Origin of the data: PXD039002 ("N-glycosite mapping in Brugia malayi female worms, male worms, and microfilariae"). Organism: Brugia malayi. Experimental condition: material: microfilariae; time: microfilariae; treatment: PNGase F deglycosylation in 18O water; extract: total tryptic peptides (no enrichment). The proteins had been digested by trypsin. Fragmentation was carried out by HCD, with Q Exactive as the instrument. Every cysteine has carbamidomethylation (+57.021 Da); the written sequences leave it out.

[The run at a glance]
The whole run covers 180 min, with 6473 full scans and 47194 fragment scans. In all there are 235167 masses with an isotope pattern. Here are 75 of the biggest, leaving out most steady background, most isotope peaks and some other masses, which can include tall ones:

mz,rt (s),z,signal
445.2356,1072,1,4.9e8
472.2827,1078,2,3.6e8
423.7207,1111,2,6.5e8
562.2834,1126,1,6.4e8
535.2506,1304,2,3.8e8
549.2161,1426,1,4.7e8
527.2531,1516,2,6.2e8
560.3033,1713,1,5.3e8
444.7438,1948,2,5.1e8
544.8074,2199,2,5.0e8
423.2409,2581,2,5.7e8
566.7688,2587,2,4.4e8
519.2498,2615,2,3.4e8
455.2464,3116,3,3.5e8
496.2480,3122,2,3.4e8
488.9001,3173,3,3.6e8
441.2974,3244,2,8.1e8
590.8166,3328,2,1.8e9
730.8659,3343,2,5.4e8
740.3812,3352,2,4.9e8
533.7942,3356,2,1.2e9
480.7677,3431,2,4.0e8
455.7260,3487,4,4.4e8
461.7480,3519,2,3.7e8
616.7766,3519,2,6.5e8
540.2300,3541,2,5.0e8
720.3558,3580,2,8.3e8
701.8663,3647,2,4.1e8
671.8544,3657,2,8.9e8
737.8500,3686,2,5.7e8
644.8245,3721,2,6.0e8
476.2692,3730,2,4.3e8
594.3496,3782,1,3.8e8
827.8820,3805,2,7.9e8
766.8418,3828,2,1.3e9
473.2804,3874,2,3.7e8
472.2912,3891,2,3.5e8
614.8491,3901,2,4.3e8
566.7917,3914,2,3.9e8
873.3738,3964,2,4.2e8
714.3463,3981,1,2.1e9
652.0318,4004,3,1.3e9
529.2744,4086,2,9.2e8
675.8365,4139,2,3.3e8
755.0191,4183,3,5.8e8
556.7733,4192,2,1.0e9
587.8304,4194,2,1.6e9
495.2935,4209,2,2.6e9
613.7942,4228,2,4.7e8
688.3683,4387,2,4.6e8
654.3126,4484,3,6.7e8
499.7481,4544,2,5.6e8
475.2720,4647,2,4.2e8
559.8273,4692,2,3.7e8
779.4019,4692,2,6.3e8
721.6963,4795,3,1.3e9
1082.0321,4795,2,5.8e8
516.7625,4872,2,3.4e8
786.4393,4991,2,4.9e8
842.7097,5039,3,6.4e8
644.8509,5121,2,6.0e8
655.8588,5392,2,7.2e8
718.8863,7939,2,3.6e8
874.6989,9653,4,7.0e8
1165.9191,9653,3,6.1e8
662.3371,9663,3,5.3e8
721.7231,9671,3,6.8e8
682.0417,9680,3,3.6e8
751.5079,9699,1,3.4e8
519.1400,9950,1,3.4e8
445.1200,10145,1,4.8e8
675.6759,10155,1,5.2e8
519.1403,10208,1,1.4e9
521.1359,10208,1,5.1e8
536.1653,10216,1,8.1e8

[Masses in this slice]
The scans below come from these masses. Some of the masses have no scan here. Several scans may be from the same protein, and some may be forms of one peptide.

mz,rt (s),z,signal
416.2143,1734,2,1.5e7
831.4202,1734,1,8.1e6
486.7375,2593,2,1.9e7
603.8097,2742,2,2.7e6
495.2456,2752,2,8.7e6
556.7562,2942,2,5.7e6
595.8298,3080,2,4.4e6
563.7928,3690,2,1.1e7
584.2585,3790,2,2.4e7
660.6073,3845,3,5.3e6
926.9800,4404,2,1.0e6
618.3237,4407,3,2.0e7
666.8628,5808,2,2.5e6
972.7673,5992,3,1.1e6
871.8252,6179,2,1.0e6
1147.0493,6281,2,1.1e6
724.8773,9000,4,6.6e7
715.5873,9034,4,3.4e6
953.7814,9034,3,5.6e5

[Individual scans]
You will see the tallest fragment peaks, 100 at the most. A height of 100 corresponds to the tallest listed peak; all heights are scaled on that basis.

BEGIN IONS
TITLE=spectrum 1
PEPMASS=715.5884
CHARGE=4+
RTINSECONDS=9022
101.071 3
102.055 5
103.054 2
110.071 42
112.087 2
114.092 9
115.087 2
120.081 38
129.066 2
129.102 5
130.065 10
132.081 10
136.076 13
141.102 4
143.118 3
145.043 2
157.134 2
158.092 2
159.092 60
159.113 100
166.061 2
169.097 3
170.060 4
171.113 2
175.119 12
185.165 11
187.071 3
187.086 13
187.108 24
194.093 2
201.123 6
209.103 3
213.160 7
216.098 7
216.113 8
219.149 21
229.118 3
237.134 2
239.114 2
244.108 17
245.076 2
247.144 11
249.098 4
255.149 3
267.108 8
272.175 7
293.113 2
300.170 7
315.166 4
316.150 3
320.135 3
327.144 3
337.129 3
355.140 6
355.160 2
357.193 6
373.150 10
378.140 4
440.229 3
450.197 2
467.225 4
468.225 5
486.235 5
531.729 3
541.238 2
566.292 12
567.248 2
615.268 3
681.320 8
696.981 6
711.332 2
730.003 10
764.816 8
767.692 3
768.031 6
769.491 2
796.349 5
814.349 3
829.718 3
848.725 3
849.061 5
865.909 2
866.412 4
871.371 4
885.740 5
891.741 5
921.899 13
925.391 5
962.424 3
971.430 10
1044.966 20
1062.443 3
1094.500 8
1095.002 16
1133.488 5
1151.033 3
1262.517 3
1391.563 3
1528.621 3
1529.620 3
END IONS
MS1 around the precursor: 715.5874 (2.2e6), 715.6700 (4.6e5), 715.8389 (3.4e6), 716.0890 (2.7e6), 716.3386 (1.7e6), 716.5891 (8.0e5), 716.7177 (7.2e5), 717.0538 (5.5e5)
What each peak is: imm E = 102.06; imm H = 110.07; imm R-NH3 = 112.09; imm F = 120.08; imm Y = 136.08; y1-NH3 = 158.09; imm W = 159.09; a2 = 159.11; b2-H2O = 169.10; y1 = 175.12; int IV-CO = 185.17; int EG = 187.07; b2 = 187.11; int VT = 201.12; int AH = 209.10; int IV = 213.16; int TN = 216.10; int GW-CO = 216.11; int VF-CO = 219.15; int VE = 229.12; int VH = 237.13; int HE-CO = 239.11; int GW = 244.11; int ED = 245.08; int VF = 247.14; int HE-H2O = 249.10; int HE = 267.11; int WI-CO = 272.18; int YE = 293.11; int WI = 300.17; int VTN = 315.17; b3 = 316.15; int EGW-H2O = 355.14; b4-H2O = 355.16; int GWI = 357.19; int EGW = 373.15; y3-NH3 = 450.20; y3 = 467.23; int EGWI = 486.24; y8++ = 531.73; b5-H2O = 541.24; y4 = 566.29; y9++ = 567.25; y5 = 681.32; y17+++ = 696.98; p-NH3++++ = 711.33; y18+++ = 730.00; y12++ = 764.82; y19+++ = 767.69; y19+++ isotope = 768.03; y6 = 796.35; y13++ = 814.35; y20+++ = 829.72; y21+++ = 848.73; y21+++ isotope = 849.06; y14++ = 871.37; y22+++ = 891.74; y15++ = 921.90; y7 = 925.39; y16-H2O++ = 962.42; y16++ = 971.43; y17++ = 1044.97; y8 = 1062.44; y18++ = 1094.50; y18++ isotope = 1095.00; y9 = 1133.49; y19++ = 1151.03; y10 = 1262.52; y11 = 1391.56; y12 = 1528.62; y12 isotope = 1529.62
ID: SVEGWIVFVTNVHEEAHEDDVYER
Probability correct: 99%

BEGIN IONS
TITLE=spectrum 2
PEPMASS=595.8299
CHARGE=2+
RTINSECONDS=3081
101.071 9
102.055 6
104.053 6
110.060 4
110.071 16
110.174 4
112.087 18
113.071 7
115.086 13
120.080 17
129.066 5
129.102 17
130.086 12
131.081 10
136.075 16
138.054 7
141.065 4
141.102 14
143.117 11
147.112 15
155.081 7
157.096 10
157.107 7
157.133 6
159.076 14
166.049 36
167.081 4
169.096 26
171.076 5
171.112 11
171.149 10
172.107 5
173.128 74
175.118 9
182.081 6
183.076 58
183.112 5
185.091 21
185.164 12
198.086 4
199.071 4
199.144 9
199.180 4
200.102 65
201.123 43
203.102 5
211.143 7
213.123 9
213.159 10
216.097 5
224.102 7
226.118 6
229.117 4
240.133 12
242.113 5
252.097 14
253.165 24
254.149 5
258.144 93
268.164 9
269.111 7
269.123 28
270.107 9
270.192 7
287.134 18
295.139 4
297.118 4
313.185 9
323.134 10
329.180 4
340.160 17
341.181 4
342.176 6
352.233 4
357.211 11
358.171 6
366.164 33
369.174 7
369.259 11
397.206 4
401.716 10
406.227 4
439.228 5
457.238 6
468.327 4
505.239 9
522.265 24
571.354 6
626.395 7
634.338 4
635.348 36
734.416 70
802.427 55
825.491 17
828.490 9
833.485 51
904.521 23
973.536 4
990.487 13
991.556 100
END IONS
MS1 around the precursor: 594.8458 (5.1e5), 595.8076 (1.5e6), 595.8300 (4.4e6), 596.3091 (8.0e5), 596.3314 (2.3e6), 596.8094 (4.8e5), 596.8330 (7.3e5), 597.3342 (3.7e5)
What each peak is: imm Q = 101.07; imm R-NH3 = 112.09; imm Y = 136.08; a2 = 172.11; y1 = 182.08; b2-NH3 = 183.08; b2 = 200.10; int SAV-H2O = 240.13; int SAV = 258.14; y2 = 269.11; b3-H2O = 269.12; b3-NH3 = 270.11; b3 = 287.13; b4-H2O = 340.16; int SAVV = 357.21; b4 = 358.17; y3 = 366.16; int VLR = 369.26; b5-H2O = 439.23; b5 = 457.24; int VVLR = 468.33; y4-NH3 = 505.24; y4 = 522.27; y5 = 635.35; y6 = 734.42; b8 = 825.49; y7 = 833.49; y8 = 904.52; y9-H2O = 973.54; y9 = 991.56
ID: AQSAVVLRPSY
Probability correct: 99%

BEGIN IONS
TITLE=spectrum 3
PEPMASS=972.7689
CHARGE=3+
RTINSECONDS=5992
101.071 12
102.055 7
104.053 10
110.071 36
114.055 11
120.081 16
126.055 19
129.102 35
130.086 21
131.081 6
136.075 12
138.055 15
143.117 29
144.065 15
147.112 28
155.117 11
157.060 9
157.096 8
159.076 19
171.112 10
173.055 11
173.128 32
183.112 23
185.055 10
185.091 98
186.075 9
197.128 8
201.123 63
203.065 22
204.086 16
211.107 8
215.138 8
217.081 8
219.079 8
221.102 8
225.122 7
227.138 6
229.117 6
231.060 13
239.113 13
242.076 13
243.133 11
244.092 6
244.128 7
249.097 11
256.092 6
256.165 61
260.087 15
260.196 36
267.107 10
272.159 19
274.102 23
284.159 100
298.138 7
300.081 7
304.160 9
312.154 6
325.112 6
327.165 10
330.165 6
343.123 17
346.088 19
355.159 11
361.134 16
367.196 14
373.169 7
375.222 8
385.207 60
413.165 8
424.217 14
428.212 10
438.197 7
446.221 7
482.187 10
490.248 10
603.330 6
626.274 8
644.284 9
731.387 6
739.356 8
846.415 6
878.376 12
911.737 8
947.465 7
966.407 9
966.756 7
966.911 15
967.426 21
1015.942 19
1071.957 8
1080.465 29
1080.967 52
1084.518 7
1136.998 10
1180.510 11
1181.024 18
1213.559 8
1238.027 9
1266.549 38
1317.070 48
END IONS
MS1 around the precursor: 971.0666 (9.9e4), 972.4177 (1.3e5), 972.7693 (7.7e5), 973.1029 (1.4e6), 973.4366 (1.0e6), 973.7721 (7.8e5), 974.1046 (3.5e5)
What each peak is: imm Q = 101.07; imm E = 102.06; imm M = 104.05; imm H = 110.07; b1 = 114.06; y1-H2O = 129.10; y1-NH3 = 130.09; int TG-CO = 131.08; int AV-CO = 143.12; y1 = 147.11; a2 = 157.10; int TG = 159.08; int AV = 171.11; int GD = 173.06; int VT-CO = 173.13; int VT-H2O = 183.11; int DS-H2O = 185.06; b2 = 185.09; int VT = 201.12; int DS = 203.07; int EV-H2O = 211.11; int IE-CO = 215.14; int TD = 217.08; int HT-H2O = 221.10; int IE-H2O = 225.12; int EV = 229.12; int DD = 231.06; int HT = 239.11; int GDS-H2O = 242.08; int IE = 243.13; int DQ = 244.09; int EH-H2O = 249.10; int TGD-H2O = 256.09; a3 = 256.17; int GDS = 260.09; y2 = 260.20; int EH = 267.11; int AVT = 272.16; int TGD = 274.10; b3 = 284.16; int SIE-H2O = 312.15; int SIE = 330.17; int DDD = 346.09; int TGDS = 361.13; b4-H2O = 367.20; int VTGD = 373.17; y3 = 375.22; b4 = 385.21; b5-H2O = 424.22; y4 = 490.25; y5 = 603.33; b7-H2O = 626.27; b7 = 644.28; y6 = 731.39; b8-H2O = 739.36; y7 = 846.42; y23+++ = 878.38; y8 = 947.47; y16++ = 966.41; p-H2O+++ = 966.76; y16++ isotope = 966.91; y17++ = 1015.94; y18-NH3++ = 1071.96; y18++ = 1080.47; y18++ isotope = 1080.97; y9 = 1084.52; y19++ = 1137.00; y20++ = 1180.51; y10 = 1213.56; y21++ = 1238.03; y22++ = 1266.55; y23++ = 1317.07
ID: (+42.01)-AAVTGDSIEVDDDMELEHTDQIDDLK
Probability correct: 99%

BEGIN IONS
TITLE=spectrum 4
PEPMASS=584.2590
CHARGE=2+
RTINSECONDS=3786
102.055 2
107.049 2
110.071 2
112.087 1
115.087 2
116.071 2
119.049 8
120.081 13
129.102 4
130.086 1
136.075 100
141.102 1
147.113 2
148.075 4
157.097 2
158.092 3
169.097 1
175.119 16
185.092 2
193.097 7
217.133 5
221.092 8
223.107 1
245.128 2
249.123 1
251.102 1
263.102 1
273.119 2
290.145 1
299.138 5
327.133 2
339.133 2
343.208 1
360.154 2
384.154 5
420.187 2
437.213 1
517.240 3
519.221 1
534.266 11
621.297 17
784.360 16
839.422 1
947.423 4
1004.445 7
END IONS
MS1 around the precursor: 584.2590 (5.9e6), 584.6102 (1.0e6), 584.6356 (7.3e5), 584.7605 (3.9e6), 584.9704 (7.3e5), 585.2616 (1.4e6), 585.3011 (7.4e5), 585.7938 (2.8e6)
What each peak is: imm R-NH3 = 112.09; imm F = 120.08; imm Y = 136.08; int SP-CO = 157.10; y1-NH3 = 158.09; y1 = 175.12; int SP = 185.09; a2 = 193.10; int PF-CO = 217.13; b2 = 221.09; int YS-CO = 223.11; int PF = 245.13; int YS = 251.10; int FD = 263.10; y2-NH3 = 273.12; y2 = 290.15; int YY-CO = 299.14; int YY = 327.13; int PFD = 360.15; b3 = 384.15; y3-NH3 = 420.19; y3 = 437.21; y4-NH3 = 517.24; y4 = 534.27; y5 = 621.30; y6 = 784.36; y7 = 947.42; y8 = 1004.45
ID: YGYYSPFDR
Probability correct: 99%

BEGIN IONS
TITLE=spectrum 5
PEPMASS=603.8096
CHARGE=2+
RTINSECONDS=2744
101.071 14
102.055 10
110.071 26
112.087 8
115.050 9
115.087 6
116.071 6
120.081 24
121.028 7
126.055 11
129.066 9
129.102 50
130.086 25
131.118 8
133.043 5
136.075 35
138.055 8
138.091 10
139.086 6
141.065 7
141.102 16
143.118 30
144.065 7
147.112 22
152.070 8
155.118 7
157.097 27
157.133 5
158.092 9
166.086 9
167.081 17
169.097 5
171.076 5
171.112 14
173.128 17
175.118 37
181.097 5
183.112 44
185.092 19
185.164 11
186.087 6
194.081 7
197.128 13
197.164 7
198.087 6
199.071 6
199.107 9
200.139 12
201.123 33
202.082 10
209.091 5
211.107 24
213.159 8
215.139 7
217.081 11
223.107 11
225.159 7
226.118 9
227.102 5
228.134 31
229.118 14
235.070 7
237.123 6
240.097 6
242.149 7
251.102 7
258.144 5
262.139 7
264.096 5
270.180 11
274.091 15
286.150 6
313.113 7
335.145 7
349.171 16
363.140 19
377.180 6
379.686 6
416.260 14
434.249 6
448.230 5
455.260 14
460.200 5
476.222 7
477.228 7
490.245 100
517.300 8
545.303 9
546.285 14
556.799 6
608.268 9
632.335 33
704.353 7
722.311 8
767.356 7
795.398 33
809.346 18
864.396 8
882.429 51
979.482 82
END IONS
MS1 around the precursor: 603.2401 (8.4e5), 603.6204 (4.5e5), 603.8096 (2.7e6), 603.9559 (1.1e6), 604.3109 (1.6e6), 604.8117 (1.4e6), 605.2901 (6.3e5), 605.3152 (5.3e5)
What each peak is: imm Q = 101.07; imm E = 102.06; imm R-NH3 = 112.09; imm Y = 136.08; y1-NH3 = 158.09; y1 = 175.12; a2 = 200.14; b2-NH3 = 211.11; b2 = 228.13; y2-NH3 = 286.15; y3 = 416.26; y8++ = 490.25; y4 = 545.30; y5 = 632.34; y6 = 795.40; y7 = 882.43; y8 = 979.48
ID: LNPSYSELQR
Probability correct: 99%

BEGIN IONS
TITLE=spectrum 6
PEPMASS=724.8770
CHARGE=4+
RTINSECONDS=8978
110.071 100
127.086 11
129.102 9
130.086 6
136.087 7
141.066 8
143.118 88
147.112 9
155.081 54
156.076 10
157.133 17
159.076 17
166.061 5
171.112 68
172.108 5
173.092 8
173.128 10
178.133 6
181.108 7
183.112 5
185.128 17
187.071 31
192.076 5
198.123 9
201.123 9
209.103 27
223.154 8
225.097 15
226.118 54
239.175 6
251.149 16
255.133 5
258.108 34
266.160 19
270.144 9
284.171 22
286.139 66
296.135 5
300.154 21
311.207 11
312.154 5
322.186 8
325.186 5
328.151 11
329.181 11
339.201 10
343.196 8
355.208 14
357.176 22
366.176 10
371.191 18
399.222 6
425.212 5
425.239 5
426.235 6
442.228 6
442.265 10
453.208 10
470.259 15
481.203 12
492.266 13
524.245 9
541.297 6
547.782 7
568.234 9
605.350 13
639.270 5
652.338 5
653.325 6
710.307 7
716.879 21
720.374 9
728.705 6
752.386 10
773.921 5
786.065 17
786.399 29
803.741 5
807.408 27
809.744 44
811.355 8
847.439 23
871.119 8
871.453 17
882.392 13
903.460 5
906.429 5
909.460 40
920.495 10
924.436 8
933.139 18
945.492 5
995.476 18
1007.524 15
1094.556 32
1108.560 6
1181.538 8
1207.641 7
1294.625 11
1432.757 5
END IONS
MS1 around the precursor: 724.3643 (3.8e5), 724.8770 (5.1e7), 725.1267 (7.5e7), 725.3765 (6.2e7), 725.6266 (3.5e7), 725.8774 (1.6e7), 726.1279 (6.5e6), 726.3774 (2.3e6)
What each peak is: no ion series assigned
ID: unidentified

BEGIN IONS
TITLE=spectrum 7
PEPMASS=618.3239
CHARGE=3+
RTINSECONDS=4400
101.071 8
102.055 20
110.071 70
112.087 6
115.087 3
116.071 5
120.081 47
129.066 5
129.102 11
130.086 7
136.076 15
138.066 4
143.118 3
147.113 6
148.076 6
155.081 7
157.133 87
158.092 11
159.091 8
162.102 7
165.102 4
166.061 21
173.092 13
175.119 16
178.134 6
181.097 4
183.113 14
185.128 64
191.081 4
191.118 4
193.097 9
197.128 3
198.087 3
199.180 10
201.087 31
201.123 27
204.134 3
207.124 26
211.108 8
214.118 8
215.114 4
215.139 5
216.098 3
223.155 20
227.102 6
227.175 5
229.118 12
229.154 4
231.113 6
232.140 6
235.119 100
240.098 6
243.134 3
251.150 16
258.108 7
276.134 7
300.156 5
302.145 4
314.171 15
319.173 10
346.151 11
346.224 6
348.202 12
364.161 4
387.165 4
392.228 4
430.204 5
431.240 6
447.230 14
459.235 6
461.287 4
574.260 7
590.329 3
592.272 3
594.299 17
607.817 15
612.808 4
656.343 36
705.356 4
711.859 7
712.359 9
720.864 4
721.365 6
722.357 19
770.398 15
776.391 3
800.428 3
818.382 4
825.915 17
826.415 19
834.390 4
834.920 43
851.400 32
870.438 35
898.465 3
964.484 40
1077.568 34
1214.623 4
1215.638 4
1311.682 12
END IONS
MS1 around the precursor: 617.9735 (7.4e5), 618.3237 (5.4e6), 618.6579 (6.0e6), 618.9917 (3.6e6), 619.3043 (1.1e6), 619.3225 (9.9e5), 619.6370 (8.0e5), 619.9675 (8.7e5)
What each peak is: imm Q = 101.07; imm E = 102.06; imm H = 110.07; imm R-NH3 = 112.09; imm F = 120.08; a2 = 157.13; y1-NH3 = 158.09; int AE-CO = 173.09; y1 = 175.12; b2 = 185.13; int QS-H2O = 198.09; int LI-CO = 199.18; int AE = 201.09; int EV-CO = 201.12; int PH-CO = 207.12; int EV-H2O = 211.11; y2-NH3 = 215.11; int IE-CO = 215.14; int QS = 216.10; int HL-CO = 223.16; int EP = 227.10; int LI = 227.18; int EV = 229.12; y2 = 232.14; int PH = 235.12; int EQ-H2O = 240.10; int IE = 243.13; int HL = 251.15; int EQ = 258.11; int QF = 276.13; int AEV = 300.16; y3-NH3 = 302.15; b3 = 314.17; y3 = 319.17; int EPH-H2O = 346.15; int PHL = 348.20; int EPH = 364.16; y4-NH3 = 430.20; y4 = 447.23; int PHLI = 461.29; int PHLIE = 590.33; y5 = 594.30; y10++ = 607.82; y11++ = 656.34; y12-H2O++ = 711.86; y12-H2O++ isotope = 712.36; y12++ = 720.86; y12++ isotope = 721.37; y6 = 722.36; y13++ = 770.40; b7 = 776.39; y14-H2O++ = 825.92; y14-NH3++ = 826.42; y14++ = 834.92; y7 = 851.40; y15++ = 870.44; y8 = 964.48; y9 = 1077.57; y10 = 1214.62; y11 = 1311.68
ID: LAEVEPHLIEQFQSGR
Probability correct: 99%

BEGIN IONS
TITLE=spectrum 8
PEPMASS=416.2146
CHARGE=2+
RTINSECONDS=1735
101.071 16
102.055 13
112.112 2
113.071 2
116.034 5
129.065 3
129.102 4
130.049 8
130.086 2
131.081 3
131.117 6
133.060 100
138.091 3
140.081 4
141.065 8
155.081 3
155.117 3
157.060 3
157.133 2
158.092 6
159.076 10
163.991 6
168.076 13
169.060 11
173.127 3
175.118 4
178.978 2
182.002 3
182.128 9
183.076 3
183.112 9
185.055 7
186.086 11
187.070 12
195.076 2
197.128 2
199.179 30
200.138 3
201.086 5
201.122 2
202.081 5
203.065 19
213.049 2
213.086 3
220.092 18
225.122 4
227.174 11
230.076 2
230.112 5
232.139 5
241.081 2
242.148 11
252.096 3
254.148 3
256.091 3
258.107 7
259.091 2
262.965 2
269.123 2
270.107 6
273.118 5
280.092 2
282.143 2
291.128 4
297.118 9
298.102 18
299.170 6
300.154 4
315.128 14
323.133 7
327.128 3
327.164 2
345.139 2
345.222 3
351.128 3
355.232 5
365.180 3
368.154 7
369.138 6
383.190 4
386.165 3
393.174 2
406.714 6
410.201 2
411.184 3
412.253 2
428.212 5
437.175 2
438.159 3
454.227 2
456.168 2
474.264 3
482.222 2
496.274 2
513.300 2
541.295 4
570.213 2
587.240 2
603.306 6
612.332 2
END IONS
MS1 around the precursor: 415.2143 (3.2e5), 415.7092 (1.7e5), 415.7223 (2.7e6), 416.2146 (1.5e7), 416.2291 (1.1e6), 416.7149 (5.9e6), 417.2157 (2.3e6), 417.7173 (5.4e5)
What each peak is: imm Q = 101.07; imm E = 102.06; y1-NH3 = 116.03; y1 = 133.06; a2 = 199.18; y2-H2O = 202.08; y2-NH3 = 203.07; y2 = 220.09; b2 = 227.17; int GEA = 258.11; y3-H2O = 273.12; y3 = 291.13; int QGE-H2O = 297.12; int LQG = 299.17; int QGE = 315.13; int GEAS = 345.14; b3 = 355.23; int QGEA = 386.17; b4 = 412.25; int LQGE = 428.21; a5 = 513.30; b5 = 541.30; y6-H2O = 587.24; b6 = 612.33
ID: ILQGEASN
Probability correct: 99%

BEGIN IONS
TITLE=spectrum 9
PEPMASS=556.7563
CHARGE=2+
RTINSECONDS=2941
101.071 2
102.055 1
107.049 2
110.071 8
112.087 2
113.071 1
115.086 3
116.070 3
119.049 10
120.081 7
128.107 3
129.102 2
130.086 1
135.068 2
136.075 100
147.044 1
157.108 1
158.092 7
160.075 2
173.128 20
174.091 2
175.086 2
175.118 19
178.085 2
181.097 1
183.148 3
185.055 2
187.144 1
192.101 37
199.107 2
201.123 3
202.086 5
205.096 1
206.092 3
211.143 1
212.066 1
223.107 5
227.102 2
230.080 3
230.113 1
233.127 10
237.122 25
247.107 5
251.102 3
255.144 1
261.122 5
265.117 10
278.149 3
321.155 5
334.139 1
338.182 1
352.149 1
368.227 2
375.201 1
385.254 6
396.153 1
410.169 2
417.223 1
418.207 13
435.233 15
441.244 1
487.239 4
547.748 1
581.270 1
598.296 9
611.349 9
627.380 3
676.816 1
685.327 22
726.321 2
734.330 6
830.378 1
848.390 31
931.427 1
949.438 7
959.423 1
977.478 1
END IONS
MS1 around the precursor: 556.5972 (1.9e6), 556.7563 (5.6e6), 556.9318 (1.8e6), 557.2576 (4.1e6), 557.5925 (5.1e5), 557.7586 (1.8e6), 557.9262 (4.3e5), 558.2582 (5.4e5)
What each peak is: imm R-NH3 = 112.09; imm Y = 136.08; y1-H2O = 157.11; y1-NH3 = 158.09; y1 = 175.12; int YS-CO = 223.11; int YP-CO = 233.13; a2 = 237.12; b2-H2O = 247.11; int YS = 251.10; int YP = 261.12; b2 = 265.12; y2-NH3 = 321.16; int TYS-H2O = 334.14; y2 = 338.18; int TYS = 352.15; b3-H2O = 410.17; y3-H2O = 417.22; y3-NH3 = 418.21; y3 = 435.23; p-H2O++ = 547.75; y4-NH3 = 581.27; y4 = 598.30; y5 = 685.33; y6-H2O = 830.38; y6 = 848.39; y7-H2O = 931.43; y7 = 949.44
ID: YTYSYPYR
Probability correct: 99%

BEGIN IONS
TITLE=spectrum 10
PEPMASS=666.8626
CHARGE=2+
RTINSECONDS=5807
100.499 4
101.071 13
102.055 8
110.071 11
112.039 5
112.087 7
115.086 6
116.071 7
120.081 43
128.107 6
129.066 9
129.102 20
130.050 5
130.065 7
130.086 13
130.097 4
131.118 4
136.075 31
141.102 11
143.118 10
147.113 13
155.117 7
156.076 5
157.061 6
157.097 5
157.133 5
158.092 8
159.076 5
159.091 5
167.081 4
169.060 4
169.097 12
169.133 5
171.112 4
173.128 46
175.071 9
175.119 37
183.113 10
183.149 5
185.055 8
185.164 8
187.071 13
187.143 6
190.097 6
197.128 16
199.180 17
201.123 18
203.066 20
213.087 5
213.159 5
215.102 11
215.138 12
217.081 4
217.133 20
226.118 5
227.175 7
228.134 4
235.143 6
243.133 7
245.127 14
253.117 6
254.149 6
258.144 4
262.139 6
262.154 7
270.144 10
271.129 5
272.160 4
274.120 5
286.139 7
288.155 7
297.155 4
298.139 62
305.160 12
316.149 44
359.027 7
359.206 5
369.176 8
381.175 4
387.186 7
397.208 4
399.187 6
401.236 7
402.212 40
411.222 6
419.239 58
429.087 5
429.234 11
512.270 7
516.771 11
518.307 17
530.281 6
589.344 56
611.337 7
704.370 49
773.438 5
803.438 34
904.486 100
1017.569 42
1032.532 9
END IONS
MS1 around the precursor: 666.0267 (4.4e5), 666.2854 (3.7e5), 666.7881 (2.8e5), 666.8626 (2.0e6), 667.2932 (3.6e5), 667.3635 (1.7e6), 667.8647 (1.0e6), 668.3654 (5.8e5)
What each peak is: imm R-NH3 = 112.09; imm F = 120.08; int AV-CO = 143.12; y1-NH3 = 158.09; int DA-CO = 159.08; int VP-CO = 169.13; int AV = 171.11; int SI-CO = 173.13; a2 = 175.07; y1 = 175.12; int SI-H2O = 183.11; b2-H2O = 185.06; int DA = 187.07; int IT-CO = 187.14; int VP = 197.13; int II-CO = 199.18; int SI = 201.12; b2 = 203.07; int VD = 215.10; int IT = 215.14; int PF-CO = 217.13; int II = 227.18; int PF = 245.13; int VDA = 286.14; a3 = 288.16; b3-H2O = 298.14; y2-NH3 = 305.16; b3 = 316.15; int TVDA = 387.19; a4 = 401.24; y3-NH3 = 402.21; b4-H2O = 411.22; y3 = 419.24; b4 = 429.23; b5-H2O = 512.27; y4 = 518.31; b5 = 530.28; y5 = 589.34; b6-H2O = 611.34; y6 = 704.37; y7 = 803.44; y8 = 904.49; y9 = 1017.57
ID: N(+0.98)SIITVDAVPFR
Probability correct: 99%

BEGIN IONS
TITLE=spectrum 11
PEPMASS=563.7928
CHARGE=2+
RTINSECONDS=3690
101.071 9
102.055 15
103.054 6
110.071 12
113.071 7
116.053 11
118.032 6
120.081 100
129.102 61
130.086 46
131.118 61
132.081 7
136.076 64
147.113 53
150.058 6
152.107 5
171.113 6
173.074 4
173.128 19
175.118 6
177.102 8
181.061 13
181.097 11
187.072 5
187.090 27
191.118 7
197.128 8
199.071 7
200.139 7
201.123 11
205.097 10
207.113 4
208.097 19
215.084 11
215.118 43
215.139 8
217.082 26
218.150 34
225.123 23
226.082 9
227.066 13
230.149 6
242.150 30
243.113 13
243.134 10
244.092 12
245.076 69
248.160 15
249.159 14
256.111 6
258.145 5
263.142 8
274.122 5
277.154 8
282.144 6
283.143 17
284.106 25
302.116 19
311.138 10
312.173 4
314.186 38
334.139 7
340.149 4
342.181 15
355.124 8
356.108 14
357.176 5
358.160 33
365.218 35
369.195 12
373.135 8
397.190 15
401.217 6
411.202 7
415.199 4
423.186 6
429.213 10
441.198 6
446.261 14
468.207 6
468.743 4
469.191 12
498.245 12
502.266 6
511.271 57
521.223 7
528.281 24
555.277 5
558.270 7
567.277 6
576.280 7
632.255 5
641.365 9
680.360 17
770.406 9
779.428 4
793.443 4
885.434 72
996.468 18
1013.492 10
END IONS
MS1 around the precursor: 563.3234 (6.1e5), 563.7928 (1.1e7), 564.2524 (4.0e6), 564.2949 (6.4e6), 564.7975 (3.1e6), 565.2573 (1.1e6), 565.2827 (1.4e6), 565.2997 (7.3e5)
What each peak is: imm Q = 101.07; imm E = 102.06; imm F = 120.08; y1-H2O = 129.10; y1-NH3 = 130.09; imm Y = 136.08; y1 = 147.11; y2-H2O = 200.14; y2-NH3 = 201.12; y2 = 218.15; b2-NH3 = 225.12; b2 = 242.15; b3-NH3 = 340.15; int QDE-H2O = 355.12; b3 = 357.18; int DEL = 358.16; y3 = 365.22; int QDE = 373.14; b4-H2O = 468.21; b4-NH3 = 469.19; y8-H2O++ = 498.25; int DELY = 521.22; y4 = 528.28; p-NH3++ = 555.28; y5 = 641.37; y6 = 770.41; y7 = 885.43; y8-NH3 = 996.47; y8 = 1013.49
ID: LQDELYFAK
Probability correct: 99%

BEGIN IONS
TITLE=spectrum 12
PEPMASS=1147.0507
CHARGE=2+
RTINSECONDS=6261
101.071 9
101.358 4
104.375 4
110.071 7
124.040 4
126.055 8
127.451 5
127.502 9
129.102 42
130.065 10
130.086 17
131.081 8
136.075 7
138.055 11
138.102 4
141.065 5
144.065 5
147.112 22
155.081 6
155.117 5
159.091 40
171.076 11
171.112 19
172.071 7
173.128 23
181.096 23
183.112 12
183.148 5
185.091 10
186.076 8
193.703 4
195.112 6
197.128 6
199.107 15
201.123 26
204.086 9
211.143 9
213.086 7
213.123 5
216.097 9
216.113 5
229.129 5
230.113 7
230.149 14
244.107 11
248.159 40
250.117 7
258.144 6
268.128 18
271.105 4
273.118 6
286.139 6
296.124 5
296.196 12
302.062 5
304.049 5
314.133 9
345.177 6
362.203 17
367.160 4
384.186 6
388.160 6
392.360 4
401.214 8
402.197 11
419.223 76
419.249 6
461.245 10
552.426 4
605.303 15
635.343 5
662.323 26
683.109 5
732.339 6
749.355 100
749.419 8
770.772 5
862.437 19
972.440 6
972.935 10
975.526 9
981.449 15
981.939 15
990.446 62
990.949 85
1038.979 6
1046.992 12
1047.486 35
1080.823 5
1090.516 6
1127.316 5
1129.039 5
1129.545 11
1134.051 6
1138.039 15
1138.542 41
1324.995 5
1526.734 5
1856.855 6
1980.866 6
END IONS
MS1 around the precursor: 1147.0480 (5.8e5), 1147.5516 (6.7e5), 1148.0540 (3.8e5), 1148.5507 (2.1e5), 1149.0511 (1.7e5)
What each peak is: no ion series assigned
ID: unassigned

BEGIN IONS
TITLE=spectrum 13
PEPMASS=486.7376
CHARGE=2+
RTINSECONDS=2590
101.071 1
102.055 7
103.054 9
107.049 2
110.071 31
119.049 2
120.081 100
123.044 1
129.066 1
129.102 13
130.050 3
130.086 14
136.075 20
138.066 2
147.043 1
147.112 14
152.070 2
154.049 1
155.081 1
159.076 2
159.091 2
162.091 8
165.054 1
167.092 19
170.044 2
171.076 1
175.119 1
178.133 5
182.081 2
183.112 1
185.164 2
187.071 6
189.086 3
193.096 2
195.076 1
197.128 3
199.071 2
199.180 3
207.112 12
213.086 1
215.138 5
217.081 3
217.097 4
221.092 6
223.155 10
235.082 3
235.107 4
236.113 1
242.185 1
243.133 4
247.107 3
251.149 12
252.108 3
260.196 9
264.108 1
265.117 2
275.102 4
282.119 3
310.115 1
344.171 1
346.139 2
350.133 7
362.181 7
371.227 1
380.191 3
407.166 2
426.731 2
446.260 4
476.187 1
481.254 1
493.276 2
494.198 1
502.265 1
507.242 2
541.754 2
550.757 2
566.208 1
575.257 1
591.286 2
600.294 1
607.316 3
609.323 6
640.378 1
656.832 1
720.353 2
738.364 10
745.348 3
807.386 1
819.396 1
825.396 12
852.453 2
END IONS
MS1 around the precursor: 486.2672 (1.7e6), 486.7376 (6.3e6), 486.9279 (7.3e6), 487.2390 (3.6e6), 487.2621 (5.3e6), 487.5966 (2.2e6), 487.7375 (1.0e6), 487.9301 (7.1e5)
What each peak is: imm E = 102.06; imm F = 120.08; y1-H2O = 129.10; y1-NH3 = 130.09; imm Y = 136.08; y1 = 147.11; int GE-CO = 159.08; int GE = 187.07; int SE-CO = 189.09; int YG-CO = 193.10; int SE-H2O = 199.07; a2 = 207.11; int EI-CO = 215.14; int SE = 217.08; b2-H2O = 217.10; int YG = 221.09; b2 = 235.11; y2-H2O = 242.19; int EI = 243.13; y2 = 260.20; b3-H2O = 346.14; int EYG = 350.13; y3-H2O = 371.23; y4 = 446.26; y5 = 609.32; y6-H2O = 720.35; y6 = 738.36; y7-H2O = 807.39; y7 = 825.40
ID: FSEYGEIK
Probability correct: 99%

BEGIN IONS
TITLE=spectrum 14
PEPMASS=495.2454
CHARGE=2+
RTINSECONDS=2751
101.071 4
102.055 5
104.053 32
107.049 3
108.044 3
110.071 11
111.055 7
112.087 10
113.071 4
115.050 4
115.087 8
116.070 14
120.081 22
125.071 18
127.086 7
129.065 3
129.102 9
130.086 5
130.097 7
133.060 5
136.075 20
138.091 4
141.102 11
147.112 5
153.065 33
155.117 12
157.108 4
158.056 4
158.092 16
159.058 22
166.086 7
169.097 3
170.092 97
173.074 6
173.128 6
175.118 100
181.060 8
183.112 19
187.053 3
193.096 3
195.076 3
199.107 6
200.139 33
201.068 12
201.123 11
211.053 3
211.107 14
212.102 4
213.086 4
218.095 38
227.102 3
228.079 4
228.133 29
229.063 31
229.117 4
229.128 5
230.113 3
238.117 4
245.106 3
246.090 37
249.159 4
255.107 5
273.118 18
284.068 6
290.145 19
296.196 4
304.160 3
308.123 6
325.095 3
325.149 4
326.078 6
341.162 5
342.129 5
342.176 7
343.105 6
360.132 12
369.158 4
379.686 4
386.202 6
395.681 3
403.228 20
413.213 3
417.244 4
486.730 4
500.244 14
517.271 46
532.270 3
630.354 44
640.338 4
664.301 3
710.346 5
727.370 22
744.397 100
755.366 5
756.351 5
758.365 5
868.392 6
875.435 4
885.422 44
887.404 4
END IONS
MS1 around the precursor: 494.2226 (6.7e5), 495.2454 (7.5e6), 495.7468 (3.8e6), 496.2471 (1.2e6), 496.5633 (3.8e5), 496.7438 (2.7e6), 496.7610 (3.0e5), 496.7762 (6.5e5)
What each peak is: imm M = 104.05; imm R-NH3 = 112.09; y1-H2O = 157.11; y1-NH3 = 158.09; y1 = 175.12; int NL-CO = 200.14; int ID-CO = 201.12; a2 = 218.10; b2-H2O = 228.08; int NL = 228.13; b2-NH3 = 229.06; int ID = 229.12; b2 = 246.09; y2-NH3 = 273.12; y2 = 290.15; int NLN = 342.18; b3-NH3 = 343.11; b3 = 360.13; y3-NH3 = 386.20; y3 = 403.23; p-NH3++ = 486.73; y4-NH3 = 500.24; y4 = 517.27; y5 = 630.35; y6-NH3 = 727.37; y6 = 744.40; y7 = 875.44
ID: NMNLNIDR
Probability correct: 99%

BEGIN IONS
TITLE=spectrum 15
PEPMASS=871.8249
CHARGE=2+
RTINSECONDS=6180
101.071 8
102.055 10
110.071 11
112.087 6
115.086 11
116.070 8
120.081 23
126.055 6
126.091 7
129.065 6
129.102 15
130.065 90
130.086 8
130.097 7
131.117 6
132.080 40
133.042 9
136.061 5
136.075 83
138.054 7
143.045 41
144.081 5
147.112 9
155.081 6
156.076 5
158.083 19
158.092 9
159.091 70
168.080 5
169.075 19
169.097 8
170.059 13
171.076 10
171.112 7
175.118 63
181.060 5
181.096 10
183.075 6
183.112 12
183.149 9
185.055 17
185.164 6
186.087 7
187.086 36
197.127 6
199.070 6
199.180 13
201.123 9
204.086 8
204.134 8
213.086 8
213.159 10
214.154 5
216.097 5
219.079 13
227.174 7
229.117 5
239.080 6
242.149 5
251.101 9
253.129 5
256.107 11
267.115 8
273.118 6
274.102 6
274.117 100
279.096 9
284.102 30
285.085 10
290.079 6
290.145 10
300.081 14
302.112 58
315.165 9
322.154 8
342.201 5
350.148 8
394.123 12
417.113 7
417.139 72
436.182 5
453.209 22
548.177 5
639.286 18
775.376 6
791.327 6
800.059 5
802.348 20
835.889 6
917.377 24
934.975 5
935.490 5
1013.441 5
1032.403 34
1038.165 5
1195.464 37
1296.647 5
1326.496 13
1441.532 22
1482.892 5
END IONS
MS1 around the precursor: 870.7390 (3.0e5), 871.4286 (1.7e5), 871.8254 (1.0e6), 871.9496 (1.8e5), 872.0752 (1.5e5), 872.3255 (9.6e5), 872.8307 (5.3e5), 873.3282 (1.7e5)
What each peak is: imm R-NH3 = 112.09; imm Y = 136.08; y1-NH3 = 158.09; imm W = 159.09; y1 = 175.12; int YD-CO = 251.10; y2-NH3 = 273.12; a2 = 274.12; int YD = 279.10; b2-H2O = 284.10; y2 = 290.15; b2 = 302.11; int YW-CO = 322.15; int YW = 350.15; int YDD = 394.12; b3 = 417.14; y3-NH3 = 436.18; y3 = 453.21; b4 = 548.18; y4 = 639.29; y5 = 802.35; y6 = 917.38; y7 = 1032.40; y8 = 1195.46; y9 = 1326.50; y10 = 1441.53
ID: DWDMYDDYWYDR
Probability correct: 98%

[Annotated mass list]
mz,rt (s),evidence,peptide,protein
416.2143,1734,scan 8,ILQGEASN,Bm5121 (A0A0I9N4X4)
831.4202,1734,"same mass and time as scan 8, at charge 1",ILQGEASN,Bm5121 (A0A0I9N4X4)
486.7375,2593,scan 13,FSEYGEIK,bma-rnp-4
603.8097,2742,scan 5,LNPSYSELQR,Bm9618 (A0A0H5S5G3)
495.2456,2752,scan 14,NMNLNIDR,bma-rnp-4
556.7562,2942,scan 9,YTYSYPYR,Bm9618 (A0A0H5S5G3)
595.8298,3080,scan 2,AQSAVVLRPSY,Bm9618 (A0A0H5S5G3)
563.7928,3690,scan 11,LQDELYFAK,Bma-ril-1
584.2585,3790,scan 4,YGYYSPFDR,Bm9618 (A0A0H5S5G3)
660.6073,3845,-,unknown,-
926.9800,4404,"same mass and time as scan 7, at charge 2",LAEVEPHLIEQFQSGR,bma-rps-8
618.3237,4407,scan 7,LAEVEPHLIEQFQSGR,bma-rps-8
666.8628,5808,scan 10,N(+0.98)SIITVDAVPFR,bma-rps-8
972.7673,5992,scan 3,(+42.01)-AAVTGDSIEVDDDMELEHTDQIDDLK,bma-rnp-4
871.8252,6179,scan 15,DWDMYDDYWYDR,Bm9618 (A0A0H5S5G3)
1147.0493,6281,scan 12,unknown,-
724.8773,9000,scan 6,unknown,-
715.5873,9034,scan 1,SVEGWIVFVTNVHEEAHEDDVYER,bma-rnp-4
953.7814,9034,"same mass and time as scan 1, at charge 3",SVEGWIVFVTNVHEEAHEDDVYER,bma-rnp-4

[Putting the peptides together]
- Scans 1, 3, 13 and 14: 4 peptides of RNA-binding protein 8A (bma-rnp-4, A0A0K0JI98). These scans cover residues 2-27 and 67-106 of its 159 residues.
- Scans 2, 4, 5, 9 and 15: 5 peptides of Bm9618 (Bm9618, A0A0H5S5G3). These scans cover residues 17-27, 57-68, 134-150 and 169-178 of its 181 residues.
- Scans 7 and 10: 2 peptides of 40S ribosomal protein S8 (bma-rps-8, A0A0K0J019). These scans cover residues 99-110 and 155-170 of its 208 residues.